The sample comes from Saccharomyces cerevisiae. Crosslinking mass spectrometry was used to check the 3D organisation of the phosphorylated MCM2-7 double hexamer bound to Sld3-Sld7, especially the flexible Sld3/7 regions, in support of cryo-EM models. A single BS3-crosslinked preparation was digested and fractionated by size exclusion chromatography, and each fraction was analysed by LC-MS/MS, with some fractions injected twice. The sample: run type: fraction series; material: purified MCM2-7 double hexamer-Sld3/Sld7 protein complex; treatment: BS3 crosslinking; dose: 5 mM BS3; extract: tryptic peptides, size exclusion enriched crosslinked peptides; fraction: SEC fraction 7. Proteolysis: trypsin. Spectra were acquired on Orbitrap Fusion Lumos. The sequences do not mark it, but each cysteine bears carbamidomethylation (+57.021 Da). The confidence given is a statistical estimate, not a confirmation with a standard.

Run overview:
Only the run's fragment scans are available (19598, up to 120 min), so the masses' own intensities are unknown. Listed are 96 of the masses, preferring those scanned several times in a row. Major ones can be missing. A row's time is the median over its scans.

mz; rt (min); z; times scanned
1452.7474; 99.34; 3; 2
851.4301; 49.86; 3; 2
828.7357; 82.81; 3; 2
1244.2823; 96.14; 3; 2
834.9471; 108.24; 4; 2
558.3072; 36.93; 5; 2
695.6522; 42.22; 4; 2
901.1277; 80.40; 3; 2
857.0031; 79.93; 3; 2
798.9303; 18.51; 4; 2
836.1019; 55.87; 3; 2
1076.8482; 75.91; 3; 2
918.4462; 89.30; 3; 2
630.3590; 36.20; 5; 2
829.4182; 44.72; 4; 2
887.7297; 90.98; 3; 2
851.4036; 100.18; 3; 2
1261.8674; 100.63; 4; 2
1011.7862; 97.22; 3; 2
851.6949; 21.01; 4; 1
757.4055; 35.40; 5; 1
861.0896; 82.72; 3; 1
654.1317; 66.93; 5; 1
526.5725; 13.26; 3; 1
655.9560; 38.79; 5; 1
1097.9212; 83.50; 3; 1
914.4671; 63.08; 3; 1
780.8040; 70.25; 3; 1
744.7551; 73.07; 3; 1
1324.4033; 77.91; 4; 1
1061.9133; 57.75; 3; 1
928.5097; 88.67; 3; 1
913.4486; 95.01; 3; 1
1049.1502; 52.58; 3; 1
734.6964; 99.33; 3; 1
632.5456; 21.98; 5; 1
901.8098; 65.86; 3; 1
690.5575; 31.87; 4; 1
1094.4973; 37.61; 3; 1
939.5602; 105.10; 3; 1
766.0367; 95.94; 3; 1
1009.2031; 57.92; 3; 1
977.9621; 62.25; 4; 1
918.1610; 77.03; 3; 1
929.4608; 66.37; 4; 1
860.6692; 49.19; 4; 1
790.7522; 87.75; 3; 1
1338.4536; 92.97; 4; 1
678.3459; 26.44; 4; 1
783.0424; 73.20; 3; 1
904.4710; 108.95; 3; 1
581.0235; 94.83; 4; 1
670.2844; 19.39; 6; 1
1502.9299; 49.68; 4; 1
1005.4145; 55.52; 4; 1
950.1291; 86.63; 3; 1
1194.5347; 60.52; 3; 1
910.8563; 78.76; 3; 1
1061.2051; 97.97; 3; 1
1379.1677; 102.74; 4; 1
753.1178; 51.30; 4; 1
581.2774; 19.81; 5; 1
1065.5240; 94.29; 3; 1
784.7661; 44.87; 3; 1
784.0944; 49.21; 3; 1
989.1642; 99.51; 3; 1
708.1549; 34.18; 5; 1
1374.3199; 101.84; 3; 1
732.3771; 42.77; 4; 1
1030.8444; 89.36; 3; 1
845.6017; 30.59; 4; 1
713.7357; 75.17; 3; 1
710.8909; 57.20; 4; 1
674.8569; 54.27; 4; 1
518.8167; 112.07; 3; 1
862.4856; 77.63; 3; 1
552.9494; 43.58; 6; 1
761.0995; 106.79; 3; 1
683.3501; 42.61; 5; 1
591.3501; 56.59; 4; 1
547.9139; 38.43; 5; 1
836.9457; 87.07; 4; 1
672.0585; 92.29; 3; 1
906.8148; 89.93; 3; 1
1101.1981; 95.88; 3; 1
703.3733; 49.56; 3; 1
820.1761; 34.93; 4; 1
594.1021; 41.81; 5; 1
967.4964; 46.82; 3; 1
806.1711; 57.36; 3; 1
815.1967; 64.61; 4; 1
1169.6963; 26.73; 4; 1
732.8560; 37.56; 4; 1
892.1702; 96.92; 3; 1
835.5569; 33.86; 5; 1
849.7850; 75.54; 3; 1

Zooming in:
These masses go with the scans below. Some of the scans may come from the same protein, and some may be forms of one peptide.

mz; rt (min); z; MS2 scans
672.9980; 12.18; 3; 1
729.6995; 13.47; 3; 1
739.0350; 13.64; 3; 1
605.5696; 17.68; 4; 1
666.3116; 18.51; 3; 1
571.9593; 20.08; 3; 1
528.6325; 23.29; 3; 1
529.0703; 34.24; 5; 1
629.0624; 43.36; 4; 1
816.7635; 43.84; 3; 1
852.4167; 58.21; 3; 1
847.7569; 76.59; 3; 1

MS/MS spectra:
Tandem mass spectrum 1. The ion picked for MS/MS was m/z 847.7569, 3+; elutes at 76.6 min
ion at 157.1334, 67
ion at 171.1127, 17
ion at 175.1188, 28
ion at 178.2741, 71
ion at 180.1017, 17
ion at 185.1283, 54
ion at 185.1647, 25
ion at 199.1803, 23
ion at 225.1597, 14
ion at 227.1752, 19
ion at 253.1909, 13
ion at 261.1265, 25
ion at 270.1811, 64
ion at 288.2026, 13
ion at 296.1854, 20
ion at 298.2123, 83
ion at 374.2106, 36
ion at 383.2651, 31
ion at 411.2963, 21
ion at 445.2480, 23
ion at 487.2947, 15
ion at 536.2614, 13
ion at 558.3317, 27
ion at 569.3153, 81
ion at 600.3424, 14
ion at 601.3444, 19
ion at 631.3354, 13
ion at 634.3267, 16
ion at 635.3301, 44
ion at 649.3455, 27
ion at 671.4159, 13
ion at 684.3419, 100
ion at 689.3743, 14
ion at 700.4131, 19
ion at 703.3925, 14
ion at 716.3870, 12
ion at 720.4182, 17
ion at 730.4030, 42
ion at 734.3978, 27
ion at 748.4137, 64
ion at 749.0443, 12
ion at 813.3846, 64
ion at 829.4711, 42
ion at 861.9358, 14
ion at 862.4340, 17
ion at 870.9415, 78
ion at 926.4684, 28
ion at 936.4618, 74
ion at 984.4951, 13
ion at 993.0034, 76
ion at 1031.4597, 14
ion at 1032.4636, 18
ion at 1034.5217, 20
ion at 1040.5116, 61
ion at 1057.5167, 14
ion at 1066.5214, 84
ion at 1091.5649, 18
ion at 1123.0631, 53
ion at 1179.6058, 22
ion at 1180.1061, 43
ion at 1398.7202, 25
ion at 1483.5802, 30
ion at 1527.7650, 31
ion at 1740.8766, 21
Candidates, best first: no reliable match

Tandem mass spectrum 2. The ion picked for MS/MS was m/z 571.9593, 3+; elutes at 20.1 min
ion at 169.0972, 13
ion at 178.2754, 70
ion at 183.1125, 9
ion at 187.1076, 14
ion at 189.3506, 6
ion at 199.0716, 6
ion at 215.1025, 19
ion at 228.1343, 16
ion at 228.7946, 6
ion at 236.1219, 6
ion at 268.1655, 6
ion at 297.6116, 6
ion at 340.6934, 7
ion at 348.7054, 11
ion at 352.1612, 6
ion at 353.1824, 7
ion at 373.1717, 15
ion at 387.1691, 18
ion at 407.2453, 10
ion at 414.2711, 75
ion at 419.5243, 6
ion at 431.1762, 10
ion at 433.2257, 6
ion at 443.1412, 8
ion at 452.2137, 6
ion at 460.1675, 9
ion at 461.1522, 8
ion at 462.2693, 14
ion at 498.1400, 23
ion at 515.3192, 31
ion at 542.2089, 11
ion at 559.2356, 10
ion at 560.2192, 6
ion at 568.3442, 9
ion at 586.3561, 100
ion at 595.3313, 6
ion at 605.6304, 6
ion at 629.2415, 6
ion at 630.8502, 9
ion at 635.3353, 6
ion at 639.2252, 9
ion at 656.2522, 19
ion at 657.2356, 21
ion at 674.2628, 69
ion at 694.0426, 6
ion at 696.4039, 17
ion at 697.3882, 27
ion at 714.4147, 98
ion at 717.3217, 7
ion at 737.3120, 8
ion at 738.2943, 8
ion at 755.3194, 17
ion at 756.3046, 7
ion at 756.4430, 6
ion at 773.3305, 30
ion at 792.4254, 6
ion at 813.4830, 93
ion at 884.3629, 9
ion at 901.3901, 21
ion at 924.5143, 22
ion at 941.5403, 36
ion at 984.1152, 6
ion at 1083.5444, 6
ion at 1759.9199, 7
Candidates, best first: {"VDSEENVQVQATPAVK": 0.99}
From: DNA replication regulator SLD3 (SLD3, P53135)
Ion assignments:
| m/z | ion |
|---|---|
| 414.2711 | y4 |
| 515.3192 | y5 |
| 586.3561 | y6 |
| 714.4147 | y7 |
| 813.4830 | y8 |
| 407.2453 | y8++ |
| 941.5403 | y9 |
| 215.1025 | b2 |
| 431.1762 | b4 |
| 560.2192 | b5 |
| 674.2628 | b6 |
| 773.3305 | b7 |
| 901.3901 | b8 |
| 568.3442 | y6-H2O |
| 696.4039 | y7-H2O |
| 697.3882 | y7-NH3 |
| 348.7054 | y7-H2O++ |
| 924.5143 | y9-NH3 |
| 462.2693 | y9-H2O++ |
| 542.2089 | b5-H2O |
| 656.2522 | b6-H2O |
| 657.2356 | b6-NH3 |
| 755.3194 | b7-H2O |
| 756.3046 | b7-NH3 |
| 884.3629 | b8-NH3 |
| 187.1076 | a2 |
| 169.0972 | PA internal |
| 228.1343 | VQ internal |
| 268.1655 | PAV internal |
| 460.1675 | SEEN internal |
| 461.1522 | DSEE internal |

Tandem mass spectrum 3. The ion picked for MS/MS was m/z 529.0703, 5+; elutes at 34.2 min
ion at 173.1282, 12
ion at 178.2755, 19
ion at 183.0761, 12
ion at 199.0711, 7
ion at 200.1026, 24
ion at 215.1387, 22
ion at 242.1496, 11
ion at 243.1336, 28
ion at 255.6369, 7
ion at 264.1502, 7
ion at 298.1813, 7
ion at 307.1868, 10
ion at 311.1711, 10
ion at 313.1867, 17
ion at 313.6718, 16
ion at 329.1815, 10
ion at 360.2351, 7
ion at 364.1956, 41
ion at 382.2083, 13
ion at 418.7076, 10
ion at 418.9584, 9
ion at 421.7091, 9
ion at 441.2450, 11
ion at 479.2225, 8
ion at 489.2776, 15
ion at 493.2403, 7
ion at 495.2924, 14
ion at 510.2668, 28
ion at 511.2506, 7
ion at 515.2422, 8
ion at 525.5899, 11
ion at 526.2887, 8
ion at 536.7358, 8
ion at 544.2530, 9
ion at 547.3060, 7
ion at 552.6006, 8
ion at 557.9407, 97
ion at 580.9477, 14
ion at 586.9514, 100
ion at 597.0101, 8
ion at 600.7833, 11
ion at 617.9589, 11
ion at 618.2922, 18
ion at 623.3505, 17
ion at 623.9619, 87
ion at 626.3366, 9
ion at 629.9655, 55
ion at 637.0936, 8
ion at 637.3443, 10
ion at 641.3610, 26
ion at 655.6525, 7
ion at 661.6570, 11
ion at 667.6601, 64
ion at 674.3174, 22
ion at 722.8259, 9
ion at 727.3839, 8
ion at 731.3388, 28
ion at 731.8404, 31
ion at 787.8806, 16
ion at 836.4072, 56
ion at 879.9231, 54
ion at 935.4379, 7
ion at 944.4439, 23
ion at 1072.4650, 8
Candidates, best first: {"AQLQSIIESPLNFKDDDTHEGRK": 0.99}
From: DNA replication regulator SLD3 (SLD3, P53135)
Ion assignments:
| m/z | ion |
|---|---|
| 360.2351 | y3 |
| 489.2776 | y4 |
| 626.3366 | y5 |
| 313.6718 | y5++ |
| 727.3839 | y6 |
| 364.1956 | y6++ |
| 243.1336 | y6+++ |
| 421.7091 | y7++ |
| 479.2225 | y8++ |
| 1072.4650 | y9 |
| 536.7358 | y9++ |
| 600.7833 | y10++ |
| 674.3174 | y11++ |
| 731.3388 | y12++ |
| 787.8806 | y13++ |
| 525.5899 | y13+++ |
| 836.4072 | y14++ |
| 557.9407 | y14+++ |
| 879.9231 | y15++ |
| 586.9514 | y15+++ |
| 944.4439 | y16++ |
| 629.9655 | y16+++ |
| 667.6601 | y17+++ |
| 200.1026 | b2 |
| 313.1867 | b3 |
| 441.2450 | b4 |
| 641.3610 | b6 |
| 722.8259 | y12-NH3++ |
| 935.4379 | y16-H2O++ |
| 183.0761 | b2-NH3 |
| 510.2668 | b5-H2O |
| 511.2506 | b5-NH3 |
| 623.3505 | b6-H2O |
| 242.1496 | QL internal |
| 311.1711 | LQS-H2O internal |
| 329.1815 | LQS internal |
| 731.8404 | y12++ isotope |

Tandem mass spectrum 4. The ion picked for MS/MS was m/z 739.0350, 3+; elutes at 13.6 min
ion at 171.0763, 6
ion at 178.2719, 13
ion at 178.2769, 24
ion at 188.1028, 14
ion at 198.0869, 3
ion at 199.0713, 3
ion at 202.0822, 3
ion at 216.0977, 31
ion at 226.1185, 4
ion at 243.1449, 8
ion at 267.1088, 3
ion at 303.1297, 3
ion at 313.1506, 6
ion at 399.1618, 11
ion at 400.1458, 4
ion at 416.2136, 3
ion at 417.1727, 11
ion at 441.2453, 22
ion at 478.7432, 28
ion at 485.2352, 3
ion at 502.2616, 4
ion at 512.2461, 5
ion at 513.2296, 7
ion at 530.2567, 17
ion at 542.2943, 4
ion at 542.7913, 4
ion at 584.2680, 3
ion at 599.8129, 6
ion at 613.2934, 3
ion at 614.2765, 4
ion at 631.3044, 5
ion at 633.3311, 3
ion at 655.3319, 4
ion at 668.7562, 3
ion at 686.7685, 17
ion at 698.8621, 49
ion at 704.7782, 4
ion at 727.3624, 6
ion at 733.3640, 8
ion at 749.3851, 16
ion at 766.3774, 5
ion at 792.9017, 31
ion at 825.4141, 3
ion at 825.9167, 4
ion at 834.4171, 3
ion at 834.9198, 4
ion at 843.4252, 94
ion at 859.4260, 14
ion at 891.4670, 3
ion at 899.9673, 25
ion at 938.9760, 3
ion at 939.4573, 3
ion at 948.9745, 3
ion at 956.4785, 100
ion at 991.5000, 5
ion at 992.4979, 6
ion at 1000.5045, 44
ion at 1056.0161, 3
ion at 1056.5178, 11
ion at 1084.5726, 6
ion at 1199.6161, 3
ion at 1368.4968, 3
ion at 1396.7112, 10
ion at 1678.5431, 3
Candidates, best first: {"NTSNITSTPTNKPPENSSK(ac)R": 0.85}
From: DNA replication regulator SLD3 (SLD3, P53135)
Ion assignments:
| m/z | ion |
|---|---|
| 633.3311 | y5 |
| 859.4260 | y7 |
| 956.4785 | y8 |
| 478.7432 | y8++ |
| 1084.5726 | y9 |
| 542.7913 | y9++ |
| 599.8129 | y10++ |
| 1396.7112 | y12 |
| 698.8621 | y12++ |
| 749.3851 | y13++ |
| 792.9017 | y14++ |
| 843.4252 | y15++ |
| 899.9673 | y16++ |
| 1000.5045 | y18++ |
| 216.0977 | b2 |
| 303.1297 | b3 |
| 417.1727 | b4 |
| 530.2567 | b5 |
| 631.3044 | b6 |
| 727.3624 | b14++ |
| 502.2616 | y4-NH3 |
| 939.4573 | y8-NH3 |
| 834.4171 | y15-H2O++ |
| 834.9198 | y15-NH3++ |
| 991.5000 | y18-H2O++ |
| 198.0869 | b2-H2O |
| 199.0713 | b2-NH3 |
| 399.1618 | b4-H2O |
| 400.1458 | b4-NH3 |
| 512.2461 | b5-H2O |
| 513.2296 | b5-NH3 |
| 613.2934 | b6-H2O |
| 614.2765 | b6-NH3 |
| 188.1028 | a2 |
| 733.3640 | precursor-NH3+++ |
| 202.0822 | SN internal |
| 243.1449 | NK internal |
| 313.1506 | PTN internal |
| 416.2136 | TSNI internal |
| 441.2453 | PTNK internal |

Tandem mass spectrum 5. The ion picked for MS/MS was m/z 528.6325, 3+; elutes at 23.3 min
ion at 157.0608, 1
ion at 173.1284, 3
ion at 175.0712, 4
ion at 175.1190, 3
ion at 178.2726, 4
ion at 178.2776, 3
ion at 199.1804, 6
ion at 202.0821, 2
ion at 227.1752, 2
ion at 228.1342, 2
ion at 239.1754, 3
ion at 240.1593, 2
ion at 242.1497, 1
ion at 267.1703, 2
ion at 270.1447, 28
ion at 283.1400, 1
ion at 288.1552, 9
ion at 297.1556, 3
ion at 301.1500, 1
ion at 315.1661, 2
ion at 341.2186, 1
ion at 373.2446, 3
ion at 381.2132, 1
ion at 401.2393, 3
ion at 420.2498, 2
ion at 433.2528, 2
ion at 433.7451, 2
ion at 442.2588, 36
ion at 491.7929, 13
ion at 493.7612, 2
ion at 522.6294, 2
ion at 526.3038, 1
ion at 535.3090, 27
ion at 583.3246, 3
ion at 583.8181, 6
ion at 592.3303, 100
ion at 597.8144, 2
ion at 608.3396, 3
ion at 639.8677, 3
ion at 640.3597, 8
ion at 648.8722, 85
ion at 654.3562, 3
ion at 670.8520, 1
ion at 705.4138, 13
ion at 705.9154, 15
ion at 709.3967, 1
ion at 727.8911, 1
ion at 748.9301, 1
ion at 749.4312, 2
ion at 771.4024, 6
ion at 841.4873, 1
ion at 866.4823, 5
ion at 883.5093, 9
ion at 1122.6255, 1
Candidates, best first: {"SSIINSVPSSPALRR": 0.99}
From: DNA replication regulator SLD3 (SLD3, P53135)
Ion assignments:
| m/z | ion |
|---|---|
| 175.1190 | y1 |
| 883.5093 | y8 |
| 442.2588 | y8++ |
| 491.7929 | y9++ |
| 535.3090 | y10++ |
| 592.3303 | y11++ |
| 648.8722 | y12++ |
| 705.4138 | y13++ |
| 748.9301 | y14++ |
| 175.0712 | b2 |
| 288.1552 | b3 |
| 401.2393 | b4 |
| 866.4823 | y8-NH3 |
| 433.2528 | y8-H2O++ |
| 433.7451 | y8-NH3++ |
| 526.3038 | y10-H2O++ |
| 583.3246 | y11-H2O++ |
| 583.8181 | y11-NH3++ |
| 639.8677 | y12-H2O++ |
| 640.3597 | y12-NH3++ |
| 157.0608 | b2-H2O |
| 270.1447 | b3-H2O |
| 373.2446 | a4 |
| 522.6294 | precursor-H2O+++ |
| 199.1804 | II-CO internal |
| 202.0821 | NS internal |
| 227.1752 | II internal |
| 228.1342 | IN internal |
| 283.1400 | NSV-H2O internal |
| 297.1556 | INS-H2O internal |
| 301.1500 | NSV internal |
| 315.1661 | INS internal |
| 341.2186 | IIN internal |
| 705.9154 | y13++ isotope |

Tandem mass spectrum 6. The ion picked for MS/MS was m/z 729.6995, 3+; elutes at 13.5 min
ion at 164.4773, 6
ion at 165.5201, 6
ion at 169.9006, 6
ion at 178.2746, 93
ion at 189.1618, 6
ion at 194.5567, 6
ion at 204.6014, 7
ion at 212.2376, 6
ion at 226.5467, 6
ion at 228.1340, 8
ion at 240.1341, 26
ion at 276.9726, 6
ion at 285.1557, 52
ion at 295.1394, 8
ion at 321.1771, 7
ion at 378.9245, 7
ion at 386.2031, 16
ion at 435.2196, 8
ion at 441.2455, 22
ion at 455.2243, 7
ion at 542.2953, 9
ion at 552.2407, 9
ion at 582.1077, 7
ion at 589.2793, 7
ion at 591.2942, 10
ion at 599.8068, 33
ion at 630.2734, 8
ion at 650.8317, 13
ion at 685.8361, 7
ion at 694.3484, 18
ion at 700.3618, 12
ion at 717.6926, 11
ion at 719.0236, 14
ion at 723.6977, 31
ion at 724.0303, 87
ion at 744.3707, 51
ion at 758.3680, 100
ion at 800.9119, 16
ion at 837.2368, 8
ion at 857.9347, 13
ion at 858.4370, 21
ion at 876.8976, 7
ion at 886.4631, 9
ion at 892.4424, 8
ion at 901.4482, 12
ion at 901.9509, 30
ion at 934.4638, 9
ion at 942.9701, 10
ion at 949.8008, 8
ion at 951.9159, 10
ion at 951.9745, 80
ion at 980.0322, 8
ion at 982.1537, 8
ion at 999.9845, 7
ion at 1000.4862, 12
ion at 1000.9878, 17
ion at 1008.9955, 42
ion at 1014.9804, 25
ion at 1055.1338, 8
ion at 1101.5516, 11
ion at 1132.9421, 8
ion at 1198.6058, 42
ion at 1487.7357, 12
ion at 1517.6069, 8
Candidates, best first: {"K(ac)NTSNITSTPTNKPPENSSK": 0.90}
From: DNA replication regulator SLD3 (SLD3, P53135)
Ion assignments:
| m/z | ion |
|---|---|
| 321.1771 | y3 |
| 435.2196 | y4 |
| 758.3680 | y7 |
| 886.4631 | y8 |
| 1101.5516 | y10 |
| 1198.6058 | y11 |
| 599.8068 | y11++ |
| 1487.7357 | y14 |
| 744.3707 | y14++ |
| 800.9119 | y15++ |
| 857.9347 | y16++ |
| 901.4482 | y17++ |
| 951.9745 | y18++ |
| 1008.9955 | y19++ |
| 285.1557 | b2 |
| 386.2031 | b3 |
| 700.3618 | b6 |
| 591.2942 | y11-NH3++ |
| 892.4424 | y17-H2O++ |
| 942.9701 | y18-H2O++ |
| 999.9845 | y19-H2O++ |
| 455.2243 | b4-H2O |
| 723.6977 | precursor-H2O+++ |
| 724.0303 | precursor-NH3+++ |
| 228.1340 | NI internal |
| 441.2455 | PTNK internal |
| 858.4370 | y16++ isotope |
| 1000.4862 | y19-H2O++ isotope |
| 1000.9878 | y19-H2O++ 2nd isotope |

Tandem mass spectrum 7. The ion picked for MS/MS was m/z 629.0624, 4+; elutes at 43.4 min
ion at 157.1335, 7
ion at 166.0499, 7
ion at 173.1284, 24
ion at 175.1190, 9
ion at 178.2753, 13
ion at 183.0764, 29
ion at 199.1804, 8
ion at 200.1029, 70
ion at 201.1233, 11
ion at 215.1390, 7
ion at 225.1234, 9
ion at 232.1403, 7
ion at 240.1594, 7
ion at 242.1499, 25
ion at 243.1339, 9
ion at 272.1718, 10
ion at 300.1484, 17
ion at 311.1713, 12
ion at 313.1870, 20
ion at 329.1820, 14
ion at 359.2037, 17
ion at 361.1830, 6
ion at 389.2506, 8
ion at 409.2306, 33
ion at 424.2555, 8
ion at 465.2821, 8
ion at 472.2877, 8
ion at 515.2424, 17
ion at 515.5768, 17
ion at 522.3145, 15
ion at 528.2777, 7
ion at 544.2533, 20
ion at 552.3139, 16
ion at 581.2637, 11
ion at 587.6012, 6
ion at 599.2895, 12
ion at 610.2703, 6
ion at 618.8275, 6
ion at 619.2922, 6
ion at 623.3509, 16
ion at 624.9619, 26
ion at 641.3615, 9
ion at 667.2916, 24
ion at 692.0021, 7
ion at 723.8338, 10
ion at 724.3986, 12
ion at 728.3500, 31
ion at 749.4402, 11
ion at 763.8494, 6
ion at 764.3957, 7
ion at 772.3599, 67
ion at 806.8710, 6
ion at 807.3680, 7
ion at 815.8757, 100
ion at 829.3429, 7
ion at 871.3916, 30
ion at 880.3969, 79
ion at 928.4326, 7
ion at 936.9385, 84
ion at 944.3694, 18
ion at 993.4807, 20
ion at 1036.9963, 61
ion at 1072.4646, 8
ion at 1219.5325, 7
Against scan 3, this peptide measures about 128.09 Da lighter. Shared peaks include that scan's b2, b3 and b6. Shifted by that mass, divided by the ion's charge: that scan's y3 to 232.1403 (y2 here), y4 to 361.1830 (y3 here), y6 to 599.2895 (y5 here), y6++ to 300.1484 (y5++ here), y9 to 944.3694 (y8 here).
Candidates, best first: {"AQLQSIIESPLNFKDDDTHEGR": 0.99}
From: DNA replication regulator SLD3 (SLD3, P53135)
Ion assignments:
| m/z | ion |
|---|---|
| 175.1190 | y1 |
| 232.1403 | y2 |
| 361.1830 | y3 |
| 599.2895 | y5 |
| 300.1484 | y5++ |
| 829.3429 | y7 |
| 944.3694 | y8 |
| 1072.4646 | y9 |
| 1219.5325 | y10 |
| 610.2703 | y10++ |
| 667.2916 | y11++ |
| 723.8338 | y12++ |
| 772.3599 | y13++ |
| 515.2424 | y13+++ |
| 815.8757 | y14++ |
| 544.2533 | y14+++ |
| 880.3969 | y15++ |
| 936.9385 | y16++ |
| 624.9619 | y16+++ |
| 993.4807 | y17++ |
| 1036.9963 | y18++ |
| 200.1029 | b2 |
| 313.1870 | b3 |
| 528.2777 | b5 |
| 641.3615 | b6 |
| 763.8494 | y13-NH3++ |
| 806.8710 | y14-H2O++ |
| 807.3680 | y14-NH3++ |
| 871.3916 | y15-H2O++ |
| 928.4326 | y16-NH3++ |
| 183.0764 | b2-NH3 |
| 623.3509 | b6-H2O |
| 173.1284 | SI-CO internal |
| 201.1233 | SI internal |
| 215.1390 | IE-CO internal |
| 225.1234 | IE-H2O internal |
| 242.1499 | QL internal |
| 243.1339 | IE internal |
| 311.1713 | LQS-H2O internal |
| 329.1820 | LQS internal |
| 515.5768 | y13+++ isotope |

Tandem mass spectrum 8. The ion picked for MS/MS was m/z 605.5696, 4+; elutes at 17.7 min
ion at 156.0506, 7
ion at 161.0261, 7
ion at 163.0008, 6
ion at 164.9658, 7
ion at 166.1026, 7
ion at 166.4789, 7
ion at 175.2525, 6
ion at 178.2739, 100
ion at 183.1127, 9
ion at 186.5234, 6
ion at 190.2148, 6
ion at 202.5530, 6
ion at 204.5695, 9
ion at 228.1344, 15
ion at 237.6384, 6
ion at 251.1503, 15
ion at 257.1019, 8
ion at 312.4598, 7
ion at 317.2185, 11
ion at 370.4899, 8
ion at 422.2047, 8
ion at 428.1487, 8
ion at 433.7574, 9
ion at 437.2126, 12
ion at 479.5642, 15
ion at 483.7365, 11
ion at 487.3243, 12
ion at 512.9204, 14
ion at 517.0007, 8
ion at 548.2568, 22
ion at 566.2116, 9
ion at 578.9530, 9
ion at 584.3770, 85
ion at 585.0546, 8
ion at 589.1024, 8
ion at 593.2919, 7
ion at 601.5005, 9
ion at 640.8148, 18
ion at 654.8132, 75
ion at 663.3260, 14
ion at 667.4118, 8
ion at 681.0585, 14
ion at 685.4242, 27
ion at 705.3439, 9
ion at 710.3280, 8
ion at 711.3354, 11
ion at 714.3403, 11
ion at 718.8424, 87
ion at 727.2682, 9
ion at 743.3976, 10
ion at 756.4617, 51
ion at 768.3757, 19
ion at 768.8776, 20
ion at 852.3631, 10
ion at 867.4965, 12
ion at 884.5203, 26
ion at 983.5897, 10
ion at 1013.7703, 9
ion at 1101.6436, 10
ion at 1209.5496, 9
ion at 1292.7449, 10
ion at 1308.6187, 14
Candidates, best first: {"LHERVDSEENVQVQATPAVK(ac)K": 0.85}
From: DNA replication regulator SLD3 (SLD3, P53135)
Ion assignments:
| m/z | ion |
|---|---|
| 317.2185 | y2 |
| 487.3243 | y4 |
| 584.3770 | y5 |
| 685.4242 | y6 |
| 756.4617 | y7 |
| 884.5203 | y8 |
| 983.5897 | y9 |
| 251.1503 | b2 |
| 483.7365 | b8++ |
| 548.2568 | b9++ |
| 1209.5496 | b10 |
| 1308.6187 | b11 |
| 654.8132 | b11++ |
| 718.8424 | b12++ |
| 479.5642 | b12+++ |
| 768.3757 | b13++ |
| 578.9530 | b15+++ |
| 667.4118 | y6-H2O |
| 867.4965 | y8-NH3 |
| 433.7574 | y8-H2O++ |
| 710.3280 | b12-NH3++ |
| 228.1344 | VQ internal |
| 768.8776 | b13++ isotope |

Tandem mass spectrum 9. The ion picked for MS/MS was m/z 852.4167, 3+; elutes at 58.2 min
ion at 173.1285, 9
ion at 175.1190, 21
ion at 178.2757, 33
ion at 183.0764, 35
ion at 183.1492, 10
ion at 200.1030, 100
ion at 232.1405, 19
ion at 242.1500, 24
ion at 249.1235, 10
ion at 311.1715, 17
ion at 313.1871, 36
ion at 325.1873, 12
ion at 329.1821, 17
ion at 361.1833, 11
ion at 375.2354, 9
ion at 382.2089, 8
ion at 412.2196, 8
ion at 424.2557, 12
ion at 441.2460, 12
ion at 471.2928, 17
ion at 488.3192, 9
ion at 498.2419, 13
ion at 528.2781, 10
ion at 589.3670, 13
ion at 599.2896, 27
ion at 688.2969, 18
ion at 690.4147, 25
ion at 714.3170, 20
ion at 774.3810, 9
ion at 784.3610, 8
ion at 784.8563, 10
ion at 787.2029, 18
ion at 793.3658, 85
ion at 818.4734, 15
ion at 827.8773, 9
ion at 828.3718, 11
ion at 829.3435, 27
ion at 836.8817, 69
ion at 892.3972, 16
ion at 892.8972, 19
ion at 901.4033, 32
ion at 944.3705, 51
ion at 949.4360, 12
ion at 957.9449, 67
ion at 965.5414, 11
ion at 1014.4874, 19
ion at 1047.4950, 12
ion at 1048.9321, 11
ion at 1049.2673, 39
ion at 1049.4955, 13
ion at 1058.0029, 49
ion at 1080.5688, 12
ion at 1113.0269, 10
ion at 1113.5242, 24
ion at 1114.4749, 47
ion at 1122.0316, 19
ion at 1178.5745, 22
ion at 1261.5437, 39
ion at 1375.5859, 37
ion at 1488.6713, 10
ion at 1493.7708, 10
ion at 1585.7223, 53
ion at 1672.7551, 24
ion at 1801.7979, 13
Compared with scan 7, the neutral mass is about 42.01 Da heavier. Shared peaks include scan 7's b3, b5, y1, y2, y3, y5, y7 and y8. Moved by the same mass, divided by the ion's charge: scan 7's y9 to 1114.4749, y10 to 1261.5437, y11++ to 688.2969, y13++ to 793.3658, y14++ to 836.8817.
Candidates, best first: {"AQLQSIIESPLNFK(ac)DDDTHEGR": 0.90}
From: DNA replication regulator SLD3 (SLD3, P53135)
Ion assignments:
| m/z | ion |
|---|---|
| 175.1190 | y1 |
| 232.1405 | y2 |
| 361.1833 | y3 |
| 498.2419 | y4 |
| 599.2896 | y5 |
| 714.3170 | y6 |
| 829.3435 | y7 |
| 944.3705 | y8 |
| 1114.4749 | y9 |
| 1261.5437 | y10 |
| 1375.5859 | y11 |
| 688.2969 | y11++ |
| 1488.6713 | y12 |
| 1585.7223 | y13 |
| 793.3658 | y13++ |
| 1672.7551 | y14 |
| 836.8817 | y14++ |
| 1801.7979 | y15 |
| 901.4033 | y15++ |
| 957.9449 | y16++ |
| 1014.4874 | y17++ |
| 1058.0029 | y18++ |
| 1122.0316 | y19++ |
| 1178.5745 | y20++ |
| 200.1030 | b2 |
| 313.1871 | b3 |
| 441.2460 | b4 |
| 528.2781 | b5 |
| 784.3610 | y13-H2O++ |
| 784.8563 | y13-NH3++ |
| 827.8773 | y14-H2O++ |
| 828.3718 | y14-NH3++ |
| 892.3972 | y15-H2O++ |
| 892.8972 | y15-NH3++ |
| 949.4360 | y16-NH3++ |
| 1049.4955 | y18-NH3++ |
| 1113.0269 | y19-H2O++ |
| 1113.5242 | y19-NH3++ |
| 183.0764 | b2-NH3 |
| 242.1500 | QL internal |
| 311.1715 | LQS-H2O internal |
| 325.1873 | PLN internal |
| 329.1821 | LQS internal |
| 412.2196 | SPLN internal |

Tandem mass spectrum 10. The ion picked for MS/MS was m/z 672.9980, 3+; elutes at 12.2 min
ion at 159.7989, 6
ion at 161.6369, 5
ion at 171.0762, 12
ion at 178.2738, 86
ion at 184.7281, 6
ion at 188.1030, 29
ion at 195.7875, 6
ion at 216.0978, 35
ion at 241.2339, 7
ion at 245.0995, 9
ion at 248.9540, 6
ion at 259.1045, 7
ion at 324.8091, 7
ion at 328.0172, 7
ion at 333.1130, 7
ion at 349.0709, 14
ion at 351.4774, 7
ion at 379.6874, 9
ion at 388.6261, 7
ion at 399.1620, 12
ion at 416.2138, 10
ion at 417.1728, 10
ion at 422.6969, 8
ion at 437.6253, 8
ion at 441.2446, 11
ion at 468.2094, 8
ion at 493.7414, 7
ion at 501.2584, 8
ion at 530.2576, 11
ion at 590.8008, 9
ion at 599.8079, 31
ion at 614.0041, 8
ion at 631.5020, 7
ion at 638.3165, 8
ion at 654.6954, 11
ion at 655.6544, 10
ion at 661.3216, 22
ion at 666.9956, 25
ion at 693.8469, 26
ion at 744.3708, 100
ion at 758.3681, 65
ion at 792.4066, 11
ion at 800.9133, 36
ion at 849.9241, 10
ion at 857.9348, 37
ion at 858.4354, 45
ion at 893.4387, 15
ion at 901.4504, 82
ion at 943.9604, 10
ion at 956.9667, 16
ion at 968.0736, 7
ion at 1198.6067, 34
Relative to scan 6, the neutral mass is about 170.10 Da lighter. Shared peaks include that scan's y7, y11, y11++, y14++, y15++, y16++ and y17++. Shifted by that mass: that scan's b3 to 216.0978 (b2 here), b6 to 530.2576 (b5 here).
Candidates, best first: {"NTSNITSTPTNKPPENSSK": 0.90}
From: DNA replication regulator SLD3 (SLD3, P53135)
Ion assignments:
| m/z | ion |
|---|---|
| 661.3216 | y6 |
| 758.3681 | y7 |
| 379.6874 | y7++ |
| 1198.6067 | y11 |
| 599.8079 | y11++ |
| 693.8469 | y13++ |
| 744.3708 | y14++ |
| 800.9133 | y15++ |
| 857.9348 | y16++ |
| 901.4504 | y17++ |
| 216.0978 | b2 |
| 417.1728 | b4 |
| 530.2576 | b5 |
| 590.8008 | y11-H2O++ |
| 792.4066 | y15-NH3++ |
| 399.1620 | b4-H2O |
| 188.1030 | a2 |
| 666.9956 | precursor-H2O+++ |
| 416.2138 | TSNI internal |
| 441.2446 | PTNK internal |
| 858.4354 | y16++ isotope |

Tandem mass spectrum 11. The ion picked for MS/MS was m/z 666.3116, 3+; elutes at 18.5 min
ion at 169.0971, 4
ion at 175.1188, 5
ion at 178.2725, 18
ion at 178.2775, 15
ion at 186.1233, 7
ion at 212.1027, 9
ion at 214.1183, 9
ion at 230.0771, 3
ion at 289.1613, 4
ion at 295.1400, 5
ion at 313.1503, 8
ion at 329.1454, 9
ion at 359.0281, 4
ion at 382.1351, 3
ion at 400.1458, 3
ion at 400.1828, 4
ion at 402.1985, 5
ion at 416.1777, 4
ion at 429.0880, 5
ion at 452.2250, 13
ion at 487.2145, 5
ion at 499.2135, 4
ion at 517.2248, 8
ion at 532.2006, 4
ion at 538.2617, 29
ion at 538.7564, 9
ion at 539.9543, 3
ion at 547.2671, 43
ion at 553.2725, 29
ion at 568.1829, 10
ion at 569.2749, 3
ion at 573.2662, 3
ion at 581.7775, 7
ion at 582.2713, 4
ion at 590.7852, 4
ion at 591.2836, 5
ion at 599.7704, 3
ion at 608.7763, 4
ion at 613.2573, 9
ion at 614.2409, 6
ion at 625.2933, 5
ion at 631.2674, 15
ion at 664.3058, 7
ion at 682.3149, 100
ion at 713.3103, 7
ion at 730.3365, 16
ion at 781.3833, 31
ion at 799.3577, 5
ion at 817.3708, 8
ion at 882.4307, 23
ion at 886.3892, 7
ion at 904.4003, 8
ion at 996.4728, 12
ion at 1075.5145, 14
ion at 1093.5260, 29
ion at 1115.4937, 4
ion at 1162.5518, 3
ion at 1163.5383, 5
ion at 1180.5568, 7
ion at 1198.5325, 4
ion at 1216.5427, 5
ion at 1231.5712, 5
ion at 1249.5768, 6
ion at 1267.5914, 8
Candidates, best first: {"VNDSTNVSSPNTVETYNR": 0.99}
From: DNA replication regulator SLD3 (SLD3, P53135)
Ion assignments:
| m/z | ion |
|---|---|
| 175.1188 | y1 |
| 289.1613 | y2 |
| 452.2250 | y3 |
| 553.2725 | y4 |
| 682.3149 | y5 |
| 781.3833 | y6 |
| 882.4307 | y7 |
| 996.4728 | y8 |
| 1093.5260 | y9 |
| 547.2671 | y9++ |
| 1180.5568 | y10 |
| 590.7852 | y10++ |
| 1267.5914 | y11 |
| 214.1183 | b2 |
| 329.1454 | b3 |
| 416.1777 | b4 |
| 517.2248 | b5 |
| 631.2674 | b6 |
| 730.3365 | b7 |
| 817.3708 | b8 |
| 904.4003 | b9 |
| 1115.4937 | b11 |
| 1216.5427 | b12 |
| 664.3058 | y5-H2O |
| 1075.5145 | y9-H2O |
| 538.2617 | y9-H2O++ |
| 538.7564 | y9-NH3++ |
| 1162.5518 | y10-H2O |
| 1163.5383 | y10-NH3 |
| 581.7775 | y10-H2O++ |
| 582.2713 | y10-NH3++ |
| 1249.5768 | y11-H2O |
| 625.2933 | y11-H2O++ |
| 499.2135 | b5-H2O |
| 613.2573 | b6-H2O |
| 614.2409 | b6-NH3 |
| 713.3103 | b7-NH3 |
| 799.3577 | b8-H2O |
| 886.3892 | b9-H2O |
| 1198.5325 | b12-H2O |
| 186.1233 | a2 |
| 212.1027 | PN internal |
| 230.0771 | ND internal |
| 295.1400 | PNT-H2O internal |
| 313.1503 | PNT internal |
| 400.1828 | SPNT internal |
| 402.1985 | STNV internal |
| 591.2836 | y10++ isotope |

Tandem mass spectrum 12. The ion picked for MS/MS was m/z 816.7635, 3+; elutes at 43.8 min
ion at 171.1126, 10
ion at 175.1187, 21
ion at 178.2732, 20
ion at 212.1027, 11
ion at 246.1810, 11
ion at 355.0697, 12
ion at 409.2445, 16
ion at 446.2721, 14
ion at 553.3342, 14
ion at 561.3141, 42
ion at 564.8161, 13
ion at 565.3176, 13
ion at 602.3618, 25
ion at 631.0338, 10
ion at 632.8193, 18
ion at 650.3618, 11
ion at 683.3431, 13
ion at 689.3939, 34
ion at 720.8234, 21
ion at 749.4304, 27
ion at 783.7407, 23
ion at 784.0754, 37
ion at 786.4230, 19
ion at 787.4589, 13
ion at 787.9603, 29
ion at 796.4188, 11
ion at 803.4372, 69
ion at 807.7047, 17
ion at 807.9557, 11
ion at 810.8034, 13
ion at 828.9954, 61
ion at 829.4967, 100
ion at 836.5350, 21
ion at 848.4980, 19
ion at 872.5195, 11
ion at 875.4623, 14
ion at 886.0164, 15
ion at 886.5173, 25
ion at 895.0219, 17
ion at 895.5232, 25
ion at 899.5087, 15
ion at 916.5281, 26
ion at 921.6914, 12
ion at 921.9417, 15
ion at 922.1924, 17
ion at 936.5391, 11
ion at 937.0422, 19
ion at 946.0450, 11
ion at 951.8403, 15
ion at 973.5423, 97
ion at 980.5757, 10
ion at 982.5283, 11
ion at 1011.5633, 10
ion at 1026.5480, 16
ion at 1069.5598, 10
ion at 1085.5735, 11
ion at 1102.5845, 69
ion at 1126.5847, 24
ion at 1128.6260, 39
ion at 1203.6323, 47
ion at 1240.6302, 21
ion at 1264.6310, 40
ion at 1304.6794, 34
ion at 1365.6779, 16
Candidates, best first: {"VPNSSTITLK(ac)TPFSHSTINAYK": 0.40}
From: DNA replication regulator SLD3 (SLD3, P53135), if the peptide is right
Ion assignments:
| m/z | ion |
|---|---|
| 796.4188 | y7 |
| 1264.6310 | y11 |
| 632.8193 | y11++ |
| 1365.6779 | y12 |
| 683.3431 | y12++ |
| 875.4623 | y15++ |
| 982.5283 | y17++ |
| 1069.5598 | y19++ |
| 1126.5847 | y20++ |
| 783.7407 | y21+++ |
| 784.0754 | y21+++ isotope |

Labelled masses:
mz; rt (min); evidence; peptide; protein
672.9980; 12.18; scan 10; NTSNITSTPTNKPPENSSK; SLD3
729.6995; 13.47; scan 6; K(ac)NTSNITSTPTNKPPENSSK; SLD3
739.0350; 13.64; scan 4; NTSNITSTPTNKPPENSSK(ac)R; SLD3
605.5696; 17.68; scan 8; LHERVDSEENVQVQATPAVK(ac)K; SLD3
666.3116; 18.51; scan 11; VNDSTNVSSPNTVETYNR; SLD3
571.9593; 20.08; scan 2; VDSEENVQVQATPAVK; SLD3
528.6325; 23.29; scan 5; SSIINSVPSSPALRR; SLD3
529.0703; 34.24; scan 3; AQLQSIIESPLNFKDDDTHEGRK; SLD3
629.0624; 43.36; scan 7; AQLQSIIESPLNFKDDDTHEGR; SLD3
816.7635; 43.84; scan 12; VPNSSTITLK(ac)TPFSHSTINAYK (only a guess); SLD3, if the peptide is right
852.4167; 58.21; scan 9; AQLQSIIESPLNFK(ac)DDDTHEGR; SLD3
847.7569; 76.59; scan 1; unknown; -

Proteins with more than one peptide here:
- Scans 2, 3, 4, 5, 6, 7, 8, 9, 10 and 11: 9 peptides of DNA replication regulator SLD3 (SLD3, P53135). These scans cover residues 431-448, 458-472, 585-605 and 614-656 of its 668 residues. Scan 12 may belong here too.